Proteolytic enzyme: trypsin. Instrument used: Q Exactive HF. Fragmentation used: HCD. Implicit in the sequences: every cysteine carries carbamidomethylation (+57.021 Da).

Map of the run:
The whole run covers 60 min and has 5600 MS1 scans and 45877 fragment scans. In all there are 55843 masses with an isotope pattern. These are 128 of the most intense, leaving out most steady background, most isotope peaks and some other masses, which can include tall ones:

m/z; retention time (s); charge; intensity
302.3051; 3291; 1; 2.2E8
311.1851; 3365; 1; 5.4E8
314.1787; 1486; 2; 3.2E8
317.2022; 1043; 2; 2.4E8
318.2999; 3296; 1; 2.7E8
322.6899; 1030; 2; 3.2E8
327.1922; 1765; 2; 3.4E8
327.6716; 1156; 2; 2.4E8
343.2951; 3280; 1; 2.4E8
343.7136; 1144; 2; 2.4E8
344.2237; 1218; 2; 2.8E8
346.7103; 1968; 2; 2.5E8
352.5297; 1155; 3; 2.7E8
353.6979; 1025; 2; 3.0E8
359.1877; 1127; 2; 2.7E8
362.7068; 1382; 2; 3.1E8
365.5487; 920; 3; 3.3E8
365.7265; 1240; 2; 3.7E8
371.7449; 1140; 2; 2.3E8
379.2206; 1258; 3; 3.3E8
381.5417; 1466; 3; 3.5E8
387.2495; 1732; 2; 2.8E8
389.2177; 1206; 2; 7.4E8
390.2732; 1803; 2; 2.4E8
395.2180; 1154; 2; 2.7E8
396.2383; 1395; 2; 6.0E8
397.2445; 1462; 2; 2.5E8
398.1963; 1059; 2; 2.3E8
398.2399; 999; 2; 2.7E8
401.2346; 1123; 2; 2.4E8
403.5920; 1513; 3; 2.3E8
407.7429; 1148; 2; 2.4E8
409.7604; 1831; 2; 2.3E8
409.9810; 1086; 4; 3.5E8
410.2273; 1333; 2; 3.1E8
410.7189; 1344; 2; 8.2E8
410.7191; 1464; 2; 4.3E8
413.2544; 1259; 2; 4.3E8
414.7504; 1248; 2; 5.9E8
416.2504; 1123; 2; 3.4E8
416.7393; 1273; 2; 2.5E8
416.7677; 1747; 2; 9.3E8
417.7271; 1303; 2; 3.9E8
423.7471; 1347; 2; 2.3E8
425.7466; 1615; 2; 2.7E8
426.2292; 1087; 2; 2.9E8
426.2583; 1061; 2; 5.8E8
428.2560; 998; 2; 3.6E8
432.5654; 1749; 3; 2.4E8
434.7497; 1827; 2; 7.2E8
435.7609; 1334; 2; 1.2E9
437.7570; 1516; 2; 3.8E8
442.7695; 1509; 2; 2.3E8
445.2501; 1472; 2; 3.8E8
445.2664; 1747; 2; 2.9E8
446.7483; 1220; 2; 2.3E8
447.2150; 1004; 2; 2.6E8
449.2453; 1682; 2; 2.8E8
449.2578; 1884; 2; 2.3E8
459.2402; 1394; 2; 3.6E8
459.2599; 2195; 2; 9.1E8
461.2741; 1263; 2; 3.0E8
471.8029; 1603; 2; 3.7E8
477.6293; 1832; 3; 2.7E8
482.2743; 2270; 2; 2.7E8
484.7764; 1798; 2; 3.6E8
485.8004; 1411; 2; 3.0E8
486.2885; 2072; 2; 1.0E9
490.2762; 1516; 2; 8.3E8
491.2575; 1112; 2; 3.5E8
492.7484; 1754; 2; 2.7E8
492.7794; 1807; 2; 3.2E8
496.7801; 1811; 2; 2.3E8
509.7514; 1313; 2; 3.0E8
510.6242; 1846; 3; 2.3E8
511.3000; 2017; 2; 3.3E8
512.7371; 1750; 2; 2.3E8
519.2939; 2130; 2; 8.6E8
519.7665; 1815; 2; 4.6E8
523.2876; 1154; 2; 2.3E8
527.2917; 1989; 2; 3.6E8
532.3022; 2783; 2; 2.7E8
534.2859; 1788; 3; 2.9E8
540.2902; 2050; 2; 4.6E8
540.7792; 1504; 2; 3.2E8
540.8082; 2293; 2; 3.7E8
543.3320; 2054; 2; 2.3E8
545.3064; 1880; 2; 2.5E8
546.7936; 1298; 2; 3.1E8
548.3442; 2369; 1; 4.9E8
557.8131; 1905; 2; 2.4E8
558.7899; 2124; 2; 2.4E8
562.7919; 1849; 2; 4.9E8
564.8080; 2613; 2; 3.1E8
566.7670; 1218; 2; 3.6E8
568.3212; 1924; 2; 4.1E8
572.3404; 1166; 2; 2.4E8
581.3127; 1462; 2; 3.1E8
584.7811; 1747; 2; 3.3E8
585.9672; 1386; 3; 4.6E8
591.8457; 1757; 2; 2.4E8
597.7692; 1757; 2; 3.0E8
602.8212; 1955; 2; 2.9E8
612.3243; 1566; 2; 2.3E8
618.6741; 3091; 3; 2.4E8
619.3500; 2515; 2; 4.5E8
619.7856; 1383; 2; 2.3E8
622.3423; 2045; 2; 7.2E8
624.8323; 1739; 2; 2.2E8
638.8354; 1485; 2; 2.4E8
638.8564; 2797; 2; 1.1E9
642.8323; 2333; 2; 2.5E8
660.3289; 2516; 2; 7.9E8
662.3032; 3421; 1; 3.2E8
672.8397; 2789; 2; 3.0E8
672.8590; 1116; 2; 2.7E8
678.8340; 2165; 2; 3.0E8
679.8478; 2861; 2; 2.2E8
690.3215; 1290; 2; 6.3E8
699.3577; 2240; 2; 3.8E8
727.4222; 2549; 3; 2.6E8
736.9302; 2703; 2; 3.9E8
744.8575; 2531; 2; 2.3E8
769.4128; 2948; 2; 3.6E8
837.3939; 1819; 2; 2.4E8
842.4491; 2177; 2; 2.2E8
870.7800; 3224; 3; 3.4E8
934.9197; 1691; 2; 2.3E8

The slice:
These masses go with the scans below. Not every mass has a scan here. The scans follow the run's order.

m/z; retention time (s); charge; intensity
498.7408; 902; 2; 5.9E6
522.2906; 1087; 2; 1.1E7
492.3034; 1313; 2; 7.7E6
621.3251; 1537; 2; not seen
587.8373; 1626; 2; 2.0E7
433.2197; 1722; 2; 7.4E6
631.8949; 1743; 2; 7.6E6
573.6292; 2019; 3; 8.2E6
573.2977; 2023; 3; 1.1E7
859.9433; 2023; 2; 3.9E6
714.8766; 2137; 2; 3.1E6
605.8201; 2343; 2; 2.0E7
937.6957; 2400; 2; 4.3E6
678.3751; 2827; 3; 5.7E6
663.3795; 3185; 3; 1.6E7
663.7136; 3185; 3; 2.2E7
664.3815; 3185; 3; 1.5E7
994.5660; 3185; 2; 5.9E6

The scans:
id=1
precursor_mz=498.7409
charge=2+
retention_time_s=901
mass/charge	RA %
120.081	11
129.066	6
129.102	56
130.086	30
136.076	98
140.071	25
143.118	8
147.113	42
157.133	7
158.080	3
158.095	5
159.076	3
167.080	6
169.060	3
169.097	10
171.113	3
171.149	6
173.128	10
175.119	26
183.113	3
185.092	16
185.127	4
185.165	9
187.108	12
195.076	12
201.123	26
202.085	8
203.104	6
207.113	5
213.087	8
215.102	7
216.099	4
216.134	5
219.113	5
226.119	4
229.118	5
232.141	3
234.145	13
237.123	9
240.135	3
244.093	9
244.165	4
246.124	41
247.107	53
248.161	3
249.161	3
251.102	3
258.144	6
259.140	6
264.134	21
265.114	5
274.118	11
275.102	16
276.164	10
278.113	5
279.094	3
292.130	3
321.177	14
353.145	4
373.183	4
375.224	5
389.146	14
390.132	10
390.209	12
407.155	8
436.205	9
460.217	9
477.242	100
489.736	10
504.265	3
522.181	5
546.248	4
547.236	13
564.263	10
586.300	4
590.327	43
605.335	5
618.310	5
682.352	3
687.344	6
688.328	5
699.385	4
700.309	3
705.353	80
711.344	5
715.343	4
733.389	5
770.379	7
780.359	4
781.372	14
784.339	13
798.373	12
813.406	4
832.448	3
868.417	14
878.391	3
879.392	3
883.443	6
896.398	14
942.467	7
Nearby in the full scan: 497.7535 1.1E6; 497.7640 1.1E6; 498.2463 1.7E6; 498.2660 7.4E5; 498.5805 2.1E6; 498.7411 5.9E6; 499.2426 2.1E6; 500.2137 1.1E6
Assigned peaks: 477.242 [y4], 136.076 [imm Y], 705.353 [y6], 590.327 [y5], 201.123 [internal IS], 175.119 [y1], 264.134 [a2], 275.102 [b2-NH3], 389.146 [b3-H2O], 868.417 [y7], 390.209 [y3], 274.118 [b2-H2O], 489.736 [parent-H2O(2+)], 390.132 [b3-NH3], 173.128 [internal IS-CO], 276.164 [y2], 460.217 [y4-NH3], 407.155 [b3], 259.140 [y2-NH3], 687.344 [y6-H2O], 229.118 [internal DI], 688.328 [y6-NH3], 158.095 [y1-NH3], 373.183 [y3-NH3], 216.099 [internal NT], 292.130 [b2], 183.113 [internal IS-H2O]
Leading candidate: QYDISNTR (prob. 0.99)
Further peaks fit a co-eluting peptide: VDYNEVEK/2 at m/z 498.24, with 147.113 [y1], 215.102 [b2], 375.224 [y3], 504.265 [y4], 618.310 [y5], 781.372 [y6], 896.398 [y7]

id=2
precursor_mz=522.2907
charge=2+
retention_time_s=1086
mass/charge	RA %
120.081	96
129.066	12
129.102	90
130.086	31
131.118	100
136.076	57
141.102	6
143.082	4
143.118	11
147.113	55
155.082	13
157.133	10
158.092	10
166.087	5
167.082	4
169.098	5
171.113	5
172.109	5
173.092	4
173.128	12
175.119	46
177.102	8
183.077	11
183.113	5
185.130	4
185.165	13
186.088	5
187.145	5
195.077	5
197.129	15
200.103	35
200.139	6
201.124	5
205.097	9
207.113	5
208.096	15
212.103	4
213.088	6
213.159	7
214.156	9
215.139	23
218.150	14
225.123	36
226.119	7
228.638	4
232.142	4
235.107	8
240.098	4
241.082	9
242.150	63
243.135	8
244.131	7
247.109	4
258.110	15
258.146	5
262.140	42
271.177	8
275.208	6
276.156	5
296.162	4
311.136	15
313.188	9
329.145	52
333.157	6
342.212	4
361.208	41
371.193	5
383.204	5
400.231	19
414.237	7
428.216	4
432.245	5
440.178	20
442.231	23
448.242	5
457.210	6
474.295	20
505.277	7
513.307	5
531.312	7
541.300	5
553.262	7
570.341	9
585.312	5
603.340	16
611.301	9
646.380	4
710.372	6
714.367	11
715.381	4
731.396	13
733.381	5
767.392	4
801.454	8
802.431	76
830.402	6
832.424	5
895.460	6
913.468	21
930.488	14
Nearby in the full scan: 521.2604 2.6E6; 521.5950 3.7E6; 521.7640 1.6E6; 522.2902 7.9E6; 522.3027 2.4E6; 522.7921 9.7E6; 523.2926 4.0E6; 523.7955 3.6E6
Assigned peaks: 129.102 [y1-H2O], 802.431 [y7], 242.150 [b2], 147.113 [y1], 329.145 [internal AQE], 262.140 [y2], 361.208 [y3], 225.123 [b2-NH3], 130.086 [y1-NH3], 442.231 [internal AQEI], 913.468 [y8-NH3], 474.295 [y4], 603.340 [y5], 311.136 [internal AQE-H2O], 930.488 [y8], 731.396 [y6], 714.367 [y6-NH3], 214.156 [a2], 313.188 [b3], 244.131 [y2-H2O], 553.262 [b5-NH3], 371.193 [internal QEI], 296.162 [b3-NH3]
Leading candidate: IQAQEIVDK (prob. 0.99)

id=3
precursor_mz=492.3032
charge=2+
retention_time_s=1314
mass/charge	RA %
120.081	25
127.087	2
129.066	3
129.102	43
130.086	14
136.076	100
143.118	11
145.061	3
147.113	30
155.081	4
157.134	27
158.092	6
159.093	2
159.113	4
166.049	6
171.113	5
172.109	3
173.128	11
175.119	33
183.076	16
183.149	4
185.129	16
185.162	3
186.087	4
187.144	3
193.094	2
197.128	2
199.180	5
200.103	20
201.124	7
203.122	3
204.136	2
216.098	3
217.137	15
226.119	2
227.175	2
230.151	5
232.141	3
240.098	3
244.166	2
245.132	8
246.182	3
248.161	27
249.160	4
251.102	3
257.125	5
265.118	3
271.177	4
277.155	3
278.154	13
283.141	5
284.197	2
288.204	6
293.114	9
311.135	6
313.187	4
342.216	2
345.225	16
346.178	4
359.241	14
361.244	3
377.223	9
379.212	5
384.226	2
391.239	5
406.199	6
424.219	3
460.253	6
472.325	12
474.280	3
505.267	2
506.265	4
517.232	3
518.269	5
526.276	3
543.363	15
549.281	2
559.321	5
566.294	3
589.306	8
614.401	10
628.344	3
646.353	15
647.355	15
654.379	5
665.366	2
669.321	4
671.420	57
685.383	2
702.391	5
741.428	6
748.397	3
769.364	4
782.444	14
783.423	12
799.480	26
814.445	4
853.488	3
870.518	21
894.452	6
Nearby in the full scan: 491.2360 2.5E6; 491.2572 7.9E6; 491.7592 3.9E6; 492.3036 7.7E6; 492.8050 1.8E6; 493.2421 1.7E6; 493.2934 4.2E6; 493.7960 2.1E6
Assigned peaks: 671.420 [y7], 175.119 [y1], 157.134 [a2], 799.480 [y8], 870.518 [y9], 200.103 [internal GAA], 185.129 [b2], 543.363 [y5], 359.241 [y3], 472.325 [y4], 614.401 [y6], 158.092 [y1-NH3], 288.204 [y2], 257.125 [internal AQG], 313.187 [b3], 271.177 [y2-NH3], 853.488 [y9-NH3], 424.219 [b5-NH3], 342.216 [y3-NH3]
Leading candidate: IAQGAALAIR (prob. 0.99)
Further peaks fit a co-eluting peptide: DGYSVDGLR/2 at m/z 491.24, with 345.225 [y3], 460.253 [y4], 559.321 [y5], 646.353 [y6]

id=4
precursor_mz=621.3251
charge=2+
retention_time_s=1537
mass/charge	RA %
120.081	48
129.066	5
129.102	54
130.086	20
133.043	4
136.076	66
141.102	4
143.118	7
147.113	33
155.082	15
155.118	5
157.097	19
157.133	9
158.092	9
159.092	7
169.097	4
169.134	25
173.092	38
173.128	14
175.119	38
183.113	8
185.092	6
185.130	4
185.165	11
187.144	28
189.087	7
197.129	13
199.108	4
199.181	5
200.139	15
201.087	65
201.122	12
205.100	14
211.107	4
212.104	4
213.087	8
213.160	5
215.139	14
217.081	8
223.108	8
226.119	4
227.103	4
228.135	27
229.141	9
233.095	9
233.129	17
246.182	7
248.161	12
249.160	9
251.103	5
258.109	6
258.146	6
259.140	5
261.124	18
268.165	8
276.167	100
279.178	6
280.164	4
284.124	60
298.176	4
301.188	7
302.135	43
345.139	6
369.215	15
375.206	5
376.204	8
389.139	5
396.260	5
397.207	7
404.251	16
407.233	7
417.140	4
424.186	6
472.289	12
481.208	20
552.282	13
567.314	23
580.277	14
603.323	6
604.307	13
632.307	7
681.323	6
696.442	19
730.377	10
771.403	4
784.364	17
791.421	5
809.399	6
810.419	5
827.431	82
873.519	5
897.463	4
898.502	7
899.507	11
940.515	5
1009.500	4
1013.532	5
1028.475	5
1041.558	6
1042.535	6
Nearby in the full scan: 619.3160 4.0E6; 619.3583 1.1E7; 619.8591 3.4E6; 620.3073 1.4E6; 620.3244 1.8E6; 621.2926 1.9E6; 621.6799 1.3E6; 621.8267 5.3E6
Assigned peaks: 827.431 [y7], 136.076 [imm Y], 201.087 [b2], 284.124 [b3-H2O], 129.102 [y1-H2O], 302.135 [b3], 173.092 [a2], 147.113 [y1], 567.314 [y5], 130.086 [y1-NH3], 481.208 [internal PYYG], 404.251 [y4], 580.277 [internal PYYGV], 248.161 [y2], 730.377 [y6], 397.207 [b4-H2O], 681.323 [internal PYYGVT], 424.186 [internal PYY], 258.146 [internal GVT], 1041.558 [y9], 940.515 [y8]
Leading candidate: AETIPYYGVTK (prob. 0.99)

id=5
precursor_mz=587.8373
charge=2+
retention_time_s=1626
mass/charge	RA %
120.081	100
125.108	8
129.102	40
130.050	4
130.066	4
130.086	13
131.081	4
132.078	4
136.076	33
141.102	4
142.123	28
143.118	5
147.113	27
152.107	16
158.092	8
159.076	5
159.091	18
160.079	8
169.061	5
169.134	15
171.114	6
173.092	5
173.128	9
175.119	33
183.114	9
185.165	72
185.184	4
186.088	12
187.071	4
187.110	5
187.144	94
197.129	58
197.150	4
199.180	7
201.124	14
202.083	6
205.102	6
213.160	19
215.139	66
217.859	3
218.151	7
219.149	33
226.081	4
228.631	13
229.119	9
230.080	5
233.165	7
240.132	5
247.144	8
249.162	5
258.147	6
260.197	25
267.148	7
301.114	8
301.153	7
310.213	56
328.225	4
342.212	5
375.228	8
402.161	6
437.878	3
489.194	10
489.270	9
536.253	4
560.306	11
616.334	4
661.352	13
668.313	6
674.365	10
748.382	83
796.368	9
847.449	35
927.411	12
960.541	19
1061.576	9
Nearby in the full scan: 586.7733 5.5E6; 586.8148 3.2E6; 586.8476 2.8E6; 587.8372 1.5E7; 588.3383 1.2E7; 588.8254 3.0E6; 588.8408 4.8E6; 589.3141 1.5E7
Assigned peaks: 187.144 [a2], 748.382 [y7], 185.165 [internal LV-CO], 215.139 [b2], 197.129 [b2-H2O], 310.213 [b3-H2O], 129.102 [y1-H2O], 847.449 [y8], 147.113 [y1], 260.197 [y2], 213.160 [internal LV], 960.541 [y9], 201.124 [internal DL-CO], 130.086 [y1-NH3], 661.352 [y6], 186.088 [internal AN], 560.306 [y5], 1061.576 [y10], 489.270 [y4], 229.119 [internal DL], 158.092 [internal AN-CO], 375.228 [y3], 301.114 [internal AND], 402.161 [internal TAND], 173.092 [internal TA], 328.225 [b3]
Leading candidate: LTLVSTANDLK (prob. 0.99)

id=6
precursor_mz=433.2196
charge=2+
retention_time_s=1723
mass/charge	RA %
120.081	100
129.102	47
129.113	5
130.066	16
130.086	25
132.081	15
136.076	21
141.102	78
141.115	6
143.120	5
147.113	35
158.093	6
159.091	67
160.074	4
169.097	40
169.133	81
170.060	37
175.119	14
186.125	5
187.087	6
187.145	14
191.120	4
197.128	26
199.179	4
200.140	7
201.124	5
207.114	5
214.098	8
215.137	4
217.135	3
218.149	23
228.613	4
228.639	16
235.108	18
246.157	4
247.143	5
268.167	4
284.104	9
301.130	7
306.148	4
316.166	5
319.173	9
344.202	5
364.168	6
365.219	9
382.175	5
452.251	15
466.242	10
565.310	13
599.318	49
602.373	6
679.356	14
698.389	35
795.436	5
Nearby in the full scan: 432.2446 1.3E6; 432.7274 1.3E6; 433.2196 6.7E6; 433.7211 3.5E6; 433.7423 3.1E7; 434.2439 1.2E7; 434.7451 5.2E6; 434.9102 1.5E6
Assigned peaks: 120.081 [imm F], 159.091 [imm W], 679.356 [y6], 175.119 [y1], 565.310 [y5], 466.242 [y4], 319.173 [y3], 284.104 [b2-NH3], 301.130 [b2], 158.093 [y1-NH3], 129.113 [imm R]
Leading candidate: WNVFSGR (prob. 0.99)
Further peaks fit a co-eluting peptide: APVFSFAK/2 at m/z 433.74, with 147.113 [y1], 169.097 [b2], 218.149 [y2], 268.167 [b3], 365.219 [y3], 452.251 [y4], 599.318 [y5], 698.389 [y6]

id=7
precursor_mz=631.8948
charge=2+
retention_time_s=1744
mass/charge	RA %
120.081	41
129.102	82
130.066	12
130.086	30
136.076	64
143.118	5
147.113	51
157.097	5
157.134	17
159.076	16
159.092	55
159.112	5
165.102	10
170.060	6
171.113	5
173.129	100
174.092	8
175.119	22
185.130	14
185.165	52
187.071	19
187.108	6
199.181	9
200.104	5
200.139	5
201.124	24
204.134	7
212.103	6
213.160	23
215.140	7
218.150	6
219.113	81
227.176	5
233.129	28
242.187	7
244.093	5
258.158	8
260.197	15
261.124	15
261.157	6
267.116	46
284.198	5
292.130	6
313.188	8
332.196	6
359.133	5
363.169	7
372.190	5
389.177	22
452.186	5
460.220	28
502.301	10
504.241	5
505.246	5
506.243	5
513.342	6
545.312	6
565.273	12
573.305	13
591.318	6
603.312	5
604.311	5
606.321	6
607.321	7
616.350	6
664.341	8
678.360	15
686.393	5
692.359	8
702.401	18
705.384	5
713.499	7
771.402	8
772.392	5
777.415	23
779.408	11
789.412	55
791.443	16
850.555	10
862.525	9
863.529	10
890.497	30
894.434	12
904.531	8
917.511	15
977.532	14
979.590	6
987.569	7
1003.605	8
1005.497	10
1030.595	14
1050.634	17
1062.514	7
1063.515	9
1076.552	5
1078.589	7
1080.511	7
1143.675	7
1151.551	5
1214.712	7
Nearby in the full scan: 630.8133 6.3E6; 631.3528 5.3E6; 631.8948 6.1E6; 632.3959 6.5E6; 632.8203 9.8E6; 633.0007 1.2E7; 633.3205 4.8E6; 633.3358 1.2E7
Assigned peaks: none
Leading candidate: unidentified

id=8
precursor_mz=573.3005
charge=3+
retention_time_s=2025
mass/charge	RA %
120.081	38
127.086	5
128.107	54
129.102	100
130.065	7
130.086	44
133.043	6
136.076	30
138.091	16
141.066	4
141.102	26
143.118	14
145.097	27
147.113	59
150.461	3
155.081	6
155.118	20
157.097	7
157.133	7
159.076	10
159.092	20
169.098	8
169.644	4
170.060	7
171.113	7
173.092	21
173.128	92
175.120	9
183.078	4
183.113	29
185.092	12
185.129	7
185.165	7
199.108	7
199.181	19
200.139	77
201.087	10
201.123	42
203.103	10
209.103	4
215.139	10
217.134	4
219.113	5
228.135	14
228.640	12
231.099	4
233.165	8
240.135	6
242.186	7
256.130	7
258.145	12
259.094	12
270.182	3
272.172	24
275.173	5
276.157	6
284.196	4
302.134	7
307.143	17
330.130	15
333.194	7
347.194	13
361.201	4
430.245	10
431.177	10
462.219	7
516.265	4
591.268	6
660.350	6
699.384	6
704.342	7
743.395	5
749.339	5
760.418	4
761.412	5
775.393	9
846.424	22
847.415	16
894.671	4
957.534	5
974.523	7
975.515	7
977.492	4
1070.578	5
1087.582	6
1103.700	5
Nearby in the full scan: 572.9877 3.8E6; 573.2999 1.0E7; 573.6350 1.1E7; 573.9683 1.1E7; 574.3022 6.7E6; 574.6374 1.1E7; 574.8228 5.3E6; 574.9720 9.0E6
Assigned peaks: 129.102 [y1-H2O], 147.113 [y1], 130.086 [y1-NH3], 145.097 [a2], 846.424 [y8], 173.092 [b2], 347.194 [y3], 258.145 [y2-H2O], 775.393 [y7], 462.219 [y4], 974.523 [y9], 256.130 [b3-H2O], 704.342 [y6], 276.157 [y2], 1087.582 [y10], 591.268 [y5], 155.081 [b2-H2O], 1070.578 [y10-NH3]
Leading candidate: ATTVEELKAALEDAEK (prob. 0.99)

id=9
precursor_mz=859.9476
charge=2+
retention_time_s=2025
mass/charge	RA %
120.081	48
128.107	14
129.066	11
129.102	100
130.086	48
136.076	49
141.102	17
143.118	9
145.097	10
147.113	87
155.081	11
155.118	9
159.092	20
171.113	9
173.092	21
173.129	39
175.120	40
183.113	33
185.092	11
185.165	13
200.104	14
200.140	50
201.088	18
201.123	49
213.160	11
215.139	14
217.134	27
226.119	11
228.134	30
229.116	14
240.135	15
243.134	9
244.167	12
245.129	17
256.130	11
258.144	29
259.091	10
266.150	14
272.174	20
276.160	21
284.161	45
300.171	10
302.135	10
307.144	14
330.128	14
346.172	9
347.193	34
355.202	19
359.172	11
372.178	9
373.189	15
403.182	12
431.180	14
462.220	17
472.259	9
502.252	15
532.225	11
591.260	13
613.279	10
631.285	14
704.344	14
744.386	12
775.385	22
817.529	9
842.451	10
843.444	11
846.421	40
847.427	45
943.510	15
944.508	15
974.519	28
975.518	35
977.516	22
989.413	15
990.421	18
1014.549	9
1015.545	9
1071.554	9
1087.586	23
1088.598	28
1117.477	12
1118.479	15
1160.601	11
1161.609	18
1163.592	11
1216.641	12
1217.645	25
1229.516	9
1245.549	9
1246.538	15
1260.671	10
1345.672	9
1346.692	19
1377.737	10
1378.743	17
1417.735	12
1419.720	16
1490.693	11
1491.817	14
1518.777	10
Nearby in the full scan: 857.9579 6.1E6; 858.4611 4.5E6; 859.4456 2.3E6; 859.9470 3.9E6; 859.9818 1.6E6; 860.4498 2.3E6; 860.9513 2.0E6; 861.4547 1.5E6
Assigned peaks: 129.102 [y1-H2O], 147.113 [y1], 130.086 [y1-NH3], 847.427 [y8 isotope], 846.421 [y8], 975.518 [y9 isotope], 347.193 [y3], 258.144 [y2-H2O], 974.519 [y9], 1217.645 [y11 isotope], 775.385 [y7], 173.092 [b2], 355.202 [b4-H2O], 462.220 [y4], 502.252 [b5], 944.508 [b9 isotope], 943.510 [b9], 704.344 [y6], 591.260 [y5], 1216.641 [y11], 744.386 [b7], 256.130 [b3-H2O], 155.081 [b2-H2O], 613.279 [b6-H2O], 145.097 [a2], 1015.545 [b10 isotope], 1014.549 [b10], 372.178 [internal EEL], 472.259 [b9(2+)]
Leading candidate: ATTVEELKAALEDAEK with an M+1 precursor (prob. 0.99)

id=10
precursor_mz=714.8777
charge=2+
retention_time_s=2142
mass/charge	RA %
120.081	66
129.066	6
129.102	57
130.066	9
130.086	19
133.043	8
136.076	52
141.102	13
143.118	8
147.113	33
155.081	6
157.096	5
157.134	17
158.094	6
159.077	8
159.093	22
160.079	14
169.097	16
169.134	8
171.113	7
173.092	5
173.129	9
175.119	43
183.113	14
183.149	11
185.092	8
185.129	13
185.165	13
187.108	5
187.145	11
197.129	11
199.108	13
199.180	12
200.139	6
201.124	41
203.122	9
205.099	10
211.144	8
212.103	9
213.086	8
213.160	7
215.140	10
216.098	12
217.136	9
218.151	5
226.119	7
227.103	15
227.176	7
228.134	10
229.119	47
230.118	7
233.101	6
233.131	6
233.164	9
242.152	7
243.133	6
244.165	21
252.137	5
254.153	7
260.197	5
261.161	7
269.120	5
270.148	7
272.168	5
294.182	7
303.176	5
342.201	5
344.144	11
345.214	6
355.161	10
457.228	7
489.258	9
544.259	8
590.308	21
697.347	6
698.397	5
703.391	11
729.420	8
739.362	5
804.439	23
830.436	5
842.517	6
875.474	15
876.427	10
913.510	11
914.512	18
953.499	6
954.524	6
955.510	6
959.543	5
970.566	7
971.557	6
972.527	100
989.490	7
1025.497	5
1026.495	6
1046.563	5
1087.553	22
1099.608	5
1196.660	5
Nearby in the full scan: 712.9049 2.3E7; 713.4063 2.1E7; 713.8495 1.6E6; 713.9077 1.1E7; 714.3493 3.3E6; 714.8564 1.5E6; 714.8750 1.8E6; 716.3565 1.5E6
Assigned peaks: 972.527 [y8], 229.119 [b2], 175.119 [y1], 201.124 [a2], 804.439 [y6], 1087.553 [y9], 159.093 [imm W], 590.308 [y4], 875.474 [y7], 703.391 [y5], 344.144 [internal DID], 489.258 [y3], 457.228 [b4], 270.148 [internal PAT], 954.524 [y8-H2O], 158.094 [y1-NH3], 955.510 [y8-NH3], 342.201 [b3], 303.176 [y2], 252.137 [internal PAT-H2O]
Leading candidate: LDIDPATITWQR (prob. 0.99)

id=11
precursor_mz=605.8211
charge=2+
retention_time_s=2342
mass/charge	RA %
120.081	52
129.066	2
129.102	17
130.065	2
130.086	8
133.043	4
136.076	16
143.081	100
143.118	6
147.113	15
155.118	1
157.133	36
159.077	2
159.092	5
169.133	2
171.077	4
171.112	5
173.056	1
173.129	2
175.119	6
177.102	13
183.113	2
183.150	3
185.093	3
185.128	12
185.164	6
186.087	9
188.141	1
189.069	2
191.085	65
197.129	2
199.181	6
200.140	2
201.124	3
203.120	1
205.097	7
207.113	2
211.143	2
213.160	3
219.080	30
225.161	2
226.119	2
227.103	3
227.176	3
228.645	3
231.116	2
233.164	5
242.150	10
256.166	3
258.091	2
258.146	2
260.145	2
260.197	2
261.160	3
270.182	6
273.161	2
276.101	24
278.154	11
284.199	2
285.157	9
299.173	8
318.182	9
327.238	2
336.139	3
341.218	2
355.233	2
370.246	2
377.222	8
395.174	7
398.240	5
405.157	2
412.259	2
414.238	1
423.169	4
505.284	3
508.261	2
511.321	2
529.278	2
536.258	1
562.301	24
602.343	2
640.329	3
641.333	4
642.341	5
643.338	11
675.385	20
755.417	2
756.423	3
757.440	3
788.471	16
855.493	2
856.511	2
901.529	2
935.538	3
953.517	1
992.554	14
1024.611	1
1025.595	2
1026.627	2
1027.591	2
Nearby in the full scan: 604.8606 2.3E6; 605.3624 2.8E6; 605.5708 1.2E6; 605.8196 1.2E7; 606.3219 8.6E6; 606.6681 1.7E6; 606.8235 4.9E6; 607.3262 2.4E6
Assigned peaks: 191.085 [a2], 120.081 [imm F], 219.080 [b2], 276.101 [b3], 562.301 [y5], 675.385 [y6], 129.102 [y1-H2O], 788.471 [y7], 147.113 [y1], 992.554 [y9], 177.102 [internal GF-CO], 278.154 [y2], 318.182 [internal GFL], 186.087 [internal GQ], 285.157 [internal GQV], 130.086 [y1-NH3], 377.222 [y3], 299.173 [internal IGQ], 205.097 [internal GF], 395.174 [a4], 143.118 [internal IG-CO], 199.181 [internal LI-CO], 171.112 [internal IG], 233.164 [internal FL-CO], 398.240 [internal IGQV], 423.169 [b4], 227.176 [internal LI], 261.160 [internal FL], 505.284 [y4], 935.538 [y8], 336.139 [internal MGF], 231.116 [internal VM], 260.145 [y2-H2O], 508.261 [a5], 189.069 [internal MG], 258.091 [b3-H2O], 405.157 [b4-H2O], 284.199 [internal LIG], 536.258 [b5], 203.120 [internal VM-CO]
Leading candidate: SMGFLIGQVMK (prob. 0.99)

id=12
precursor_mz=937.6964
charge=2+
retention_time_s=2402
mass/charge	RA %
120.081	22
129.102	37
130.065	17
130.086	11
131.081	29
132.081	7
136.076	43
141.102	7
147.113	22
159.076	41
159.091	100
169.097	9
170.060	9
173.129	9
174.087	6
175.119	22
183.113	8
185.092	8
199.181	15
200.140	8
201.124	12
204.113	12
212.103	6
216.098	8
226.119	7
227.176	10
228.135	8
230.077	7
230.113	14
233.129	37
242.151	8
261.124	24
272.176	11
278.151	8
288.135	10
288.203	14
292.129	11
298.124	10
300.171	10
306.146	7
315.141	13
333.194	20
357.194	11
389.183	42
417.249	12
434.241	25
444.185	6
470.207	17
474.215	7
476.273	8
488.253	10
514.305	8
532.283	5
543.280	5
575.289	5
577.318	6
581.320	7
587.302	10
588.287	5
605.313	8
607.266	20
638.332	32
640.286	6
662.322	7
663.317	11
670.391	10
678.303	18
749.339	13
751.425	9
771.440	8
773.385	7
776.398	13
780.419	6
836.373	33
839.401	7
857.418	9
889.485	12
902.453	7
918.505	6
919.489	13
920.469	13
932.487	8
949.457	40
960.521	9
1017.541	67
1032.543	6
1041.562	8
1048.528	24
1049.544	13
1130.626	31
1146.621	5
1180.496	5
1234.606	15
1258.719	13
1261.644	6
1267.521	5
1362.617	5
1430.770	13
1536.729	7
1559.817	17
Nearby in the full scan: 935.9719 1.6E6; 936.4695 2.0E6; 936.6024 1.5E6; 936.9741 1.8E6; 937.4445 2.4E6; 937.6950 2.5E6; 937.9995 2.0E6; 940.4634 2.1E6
Assigned peaks: none
Leading candidate: none found

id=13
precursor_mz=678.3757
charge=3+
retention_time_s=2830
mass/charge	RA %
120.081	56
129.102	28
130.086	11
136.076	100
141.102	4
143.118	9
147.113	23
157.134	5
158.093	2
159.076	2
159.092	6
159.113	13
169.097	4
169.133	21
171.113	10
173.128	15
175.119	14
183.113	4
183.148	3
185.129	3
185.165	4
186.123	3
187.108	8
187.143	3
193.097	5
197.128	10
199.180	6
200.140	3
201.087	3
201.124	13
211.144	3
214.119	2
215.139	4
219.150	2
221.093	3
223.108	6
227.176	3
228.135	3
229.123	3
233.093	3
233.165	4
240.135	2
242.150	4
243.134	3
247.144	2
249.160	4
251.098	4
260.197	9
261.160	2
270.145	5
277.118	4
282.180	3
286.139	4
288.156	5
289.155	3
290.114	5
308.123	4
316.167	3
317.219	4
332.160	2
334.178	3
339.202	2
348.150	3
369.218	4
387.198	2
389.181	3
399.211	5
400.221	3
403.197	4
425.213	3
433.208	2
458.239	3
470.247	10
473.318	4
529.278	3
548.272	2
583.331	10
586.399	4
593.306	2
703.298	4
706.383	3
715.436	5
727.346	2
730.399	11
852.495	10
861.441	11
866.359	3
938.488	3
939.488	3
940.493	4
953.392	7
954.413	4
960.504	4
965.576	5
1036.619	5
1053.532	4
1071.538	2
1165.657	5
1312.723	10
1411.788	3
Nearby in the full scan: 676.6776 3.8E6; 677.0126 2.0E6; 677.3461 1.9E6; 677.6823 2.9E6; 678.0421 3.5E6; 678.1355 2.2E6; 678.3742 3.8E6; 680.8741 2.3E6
Assigned peaks: 136.076 [imm Y], 120.081 [imm F], 129.102 [y1-H2O], 147.113 [y1], 173.128 [internal VT-CO], 201.124 [internal VT], 159.113 [internal SV-CO], 130.086 [y1-NH3], 852.495 [y8], 171.113 [b2], 1312.723 [y12], 583.331 [y11(2+)], 143.118 [a2], 260.197 [y2], 187.108 [internal SV], 965.576 [y9], 157.134 [internal AL-CO], 715.436 [y7], 1165.657 [y11], 270.145 [internal SVT-H2O], 193.097 [internal GY-CO], 1036.619 [y10], 288.156 [internal SVT], 290.114 [internal GYS-H2O], 586.399 [y6], 277.118 [internal FE], 183.113 [internal VT-H2O], 403.197 [b4-H2O], 169.097 [internal SV-H2O], 308.123 [internal GYS], 215.139 [internal EI-CO], 221.093 [internal GY], 201.087 [internal EA], 316.167 [b3-H2O], 334.178 [b3], 185.129 [internal AL], 243.134 [internal EI], 228.135 [internal IGG], 1411.788 [y13], 214.119 [internal GGV], 219.150 [internal VF-CO], 247.144 [internal VF]
Leading candidate: LGYSVTVFEALHEIGGVLK with an M+1 precursor (prob. 0.99)

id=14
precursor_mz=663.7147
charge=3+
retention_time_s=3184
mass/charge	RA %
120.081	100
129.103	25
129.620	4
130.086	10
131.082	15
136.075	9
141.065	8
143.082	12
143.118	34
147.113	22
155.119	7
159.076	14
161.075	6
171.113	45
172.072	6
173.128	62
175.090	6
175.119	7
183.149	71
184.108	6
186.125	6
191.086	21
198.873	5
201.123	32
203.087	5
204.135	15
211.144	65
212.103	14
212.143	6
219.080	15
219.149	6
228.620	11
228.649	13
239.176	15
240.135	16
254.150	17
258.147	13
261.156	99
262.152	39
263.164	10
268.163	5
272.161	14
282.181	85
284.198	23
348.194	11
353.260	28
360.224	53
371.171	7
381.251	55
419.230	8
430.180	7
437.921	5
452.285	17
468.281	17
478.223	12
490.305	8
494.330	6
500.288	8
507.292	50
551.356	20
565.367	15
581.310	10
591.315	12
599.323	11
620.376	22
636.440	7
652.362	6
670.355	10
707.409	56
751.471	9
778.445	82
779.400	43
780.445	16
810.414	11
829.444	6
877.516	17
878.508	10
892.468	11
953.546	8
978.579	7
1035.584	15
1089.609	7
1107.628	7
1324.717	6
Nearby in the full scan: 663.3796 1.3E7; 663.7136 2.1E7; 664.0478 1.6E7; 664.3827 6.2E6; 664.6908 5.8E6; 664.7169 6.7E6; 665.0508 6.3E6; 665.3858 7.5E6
Assigned peaks: 120.081 [imm F], 261.156 [y3], 282.181 [internal PLA], 778.445 [y8], 183.149 [internal IP-CO], 211.144 [internal IP], 173.128 [internal TV-CO], 707.409 [y7], 381.251 [b4], 360.224 [y4], 507.292 [y5], 171.113 [b2], 143.118 [a2], 201.123 [internal TV], 129.103 [y1-H2O], 284.198 [b3], 147.113 [y1], 620.376 [y6], 191.086 [internal SM-CO], 254.150 [y5(2+)], 877.516 [y9], 468.281 [internal PLAVS], 240.135 [internal AVS-H2O], 565.367 [b6], 131.082 [y3(2+)], 219.080 [internal SM], 1035.584 [y11], 204.135 [y2], 159.076 [internal GT], 272.161 [internal TVA], 258.147 [internal AVS], 599.323 [internal PLAVSM], 348.194 [internal SLF], 130.086 [y1-NH3], 751.471 [b8], 953.546 [b10], 419.230 [internal ASLF], 141.065 [internal GT-H2O], 175.090 [internal MA-CO], 186.125 [y2-H2O], 494.330 [b5], 203.087 [internal MA]
Leading candidate: LGIPLAVSMAGTVASLFVGGK with an M+1 precursor (prob. 0.99)

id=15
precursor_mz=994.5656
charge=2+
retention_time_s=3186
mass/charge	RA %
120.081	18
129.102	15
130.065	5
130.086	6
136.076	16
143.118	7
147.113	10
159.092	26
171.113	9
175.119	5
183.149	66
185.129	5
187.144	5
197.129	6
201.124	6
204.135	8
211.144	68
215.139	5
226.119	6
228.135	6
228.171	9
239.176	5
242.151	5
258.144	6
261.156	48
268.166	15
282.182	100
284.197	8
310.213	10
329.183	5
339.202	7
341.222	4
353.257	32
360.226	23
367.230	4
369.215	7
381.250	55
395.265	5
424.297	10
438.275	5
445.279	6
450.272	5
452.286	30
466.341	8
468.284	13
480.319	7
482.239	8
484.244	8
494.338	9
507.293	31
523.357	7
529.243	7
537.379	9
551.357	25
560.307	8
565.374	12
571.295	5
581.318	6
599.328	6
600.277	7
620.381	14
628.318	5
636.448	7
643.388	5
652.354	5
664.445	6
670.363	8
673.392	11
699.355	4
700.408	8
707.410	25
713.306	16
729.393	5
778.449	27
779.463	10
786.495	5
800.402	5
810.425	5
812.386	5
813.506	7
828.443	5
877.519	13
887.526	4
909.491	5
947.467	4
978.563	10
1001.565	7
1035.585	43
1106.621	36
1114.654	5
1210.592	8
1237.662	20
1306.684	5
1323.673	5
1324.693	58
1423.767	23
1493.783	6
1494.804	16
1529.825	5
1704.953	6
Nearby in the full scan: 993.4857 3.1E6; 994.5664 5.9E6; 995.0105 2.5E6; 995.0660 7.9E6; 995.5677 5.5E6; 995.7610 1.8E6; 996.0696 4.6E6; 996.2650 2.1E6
Assigned peaks: 282.182 [internal PLA], 211.144 [internal IP], 183.149 [internal IP-CO], 1324.693 [y14], 381.250 [b4], 261.156 [y3], 1035.585 [y11], 1106.621 [y12], 353.257 [a4], 507.293 [y5], 778.449 [y8], 707.410 [y7], 1423.767 [y15], 360.226 [y4], 1237.662 [y13], 120.081 [imm F], 1494.804 [y16], 129.102 [y1-H2O], 268.166 [internal GIP], 620.381 [y6], 468.284 [internal PLAVS], 877.519 [y9], 565.374 [b6], 978.563 [y10], 147.113 [y1], 171.113 [b2], 494.338 [b5], 537.379 [a6], 284.197 [b3], 204.135 [y2], 466.341 [a5], 143.118 [a2], 636.448 [a7], 1704.953 [y18], 130.086 [y1-NH3], 664.445 [b7], 201.124 [internal TV], 258.144 [internal AVS], 1306.684 [y14-H2O], 329.183 [internal AGTV], 395.265 [internal IPLA], 185.129 [internal LA]
Leading candidate: LGIPLAVSMAGTVASLFVGGK (prob. 0.99)

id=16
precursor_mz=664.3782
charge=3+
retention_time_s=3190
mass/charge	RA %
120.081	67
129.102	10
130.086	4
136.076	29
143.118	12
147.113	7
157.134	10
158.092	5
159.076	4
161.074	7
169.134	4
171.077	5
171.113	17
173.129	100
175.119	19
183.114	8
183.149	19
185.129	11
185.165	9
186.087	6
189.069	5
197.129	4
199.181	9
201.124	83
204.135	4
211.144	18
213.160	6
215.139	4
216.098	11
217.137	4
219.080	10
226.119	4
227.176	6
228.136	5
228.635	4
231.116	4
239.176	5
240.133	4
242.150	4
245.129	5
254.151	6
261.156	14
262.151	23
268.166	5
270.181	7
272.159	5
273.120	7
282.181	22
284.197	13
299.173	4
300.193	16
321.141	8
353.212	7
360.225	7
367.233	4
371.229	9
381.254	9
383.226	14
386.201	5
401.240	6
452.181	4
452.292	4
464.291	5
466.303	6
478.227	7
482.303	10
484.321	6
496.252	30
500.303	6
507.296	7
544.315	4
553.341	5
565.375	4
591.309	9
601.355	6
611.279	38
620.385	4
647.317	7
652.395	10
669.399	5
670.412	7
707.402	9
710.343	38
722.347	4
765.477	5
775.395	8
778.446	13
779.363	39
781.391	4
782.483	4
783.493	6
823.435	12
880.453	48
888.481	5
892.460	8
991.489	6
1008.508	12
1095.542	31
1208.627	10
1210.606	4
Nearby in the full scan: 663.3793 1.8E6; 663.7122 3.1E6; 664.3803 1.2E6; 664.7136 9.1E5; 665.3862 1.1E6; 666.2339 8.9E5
Assigned peaks: 120.081 [imm F], 171.113 [b2], 261.156 [y3], 284.197 [b3], 778.446 [y8], 143.118 [a2], 129.102 [y1-H2O], 381.254 [b4], 707.402 [y7], 360.225 [y4], 507.296 [y5], 147.113 [y1], 254.151 [y5(2+)], 565.375 [b6], 204.135 [y2], 620.385 [y6], 130.086 [y1-NH3]
Leading candidate: LGIPLAVSMAGTVASLFVGGK with an M+3 precursor (prob. 0.90)

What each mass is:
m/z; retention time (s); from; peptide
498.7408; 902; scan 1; QYDISNTR
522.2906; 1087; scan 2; IQAQEIVDK
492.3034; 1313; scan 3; IAQGAALAIR
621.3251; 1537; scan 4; AETIPYYGVTK
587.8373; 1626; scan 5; LTLVSTANDLK
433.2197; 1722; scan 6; WNVFSGR
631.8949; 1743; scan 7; no label
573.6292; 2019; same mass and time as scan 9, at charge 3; ATTVEELKAALEDAEK with an M+1 precursor
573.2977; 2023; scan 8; ATTVEELKAALEDAEK
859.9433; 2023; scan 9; ATTVEELKAALEDAEK with an M+1 precursor
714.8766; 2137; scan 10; LDIDPATITWQR
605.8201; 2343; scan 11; SMGFLIGQVMK
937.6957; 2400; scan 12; no label
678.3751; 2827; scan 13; LGYSVTVFEALHEIGGVLK with an M+1 precursor
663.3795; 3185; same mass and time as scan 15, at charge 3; LGIPLAVSMAGTVASLFVGGK
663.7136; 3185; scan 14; LGIPLAVSMAGTVASLFVGGK with an M+1 precursor
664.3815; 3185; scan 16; LGIPLAVSMAGTVASLFVGGK with an M+3 precursor
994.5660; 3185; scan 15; LGIPLAVSMAGTVASLFVGGK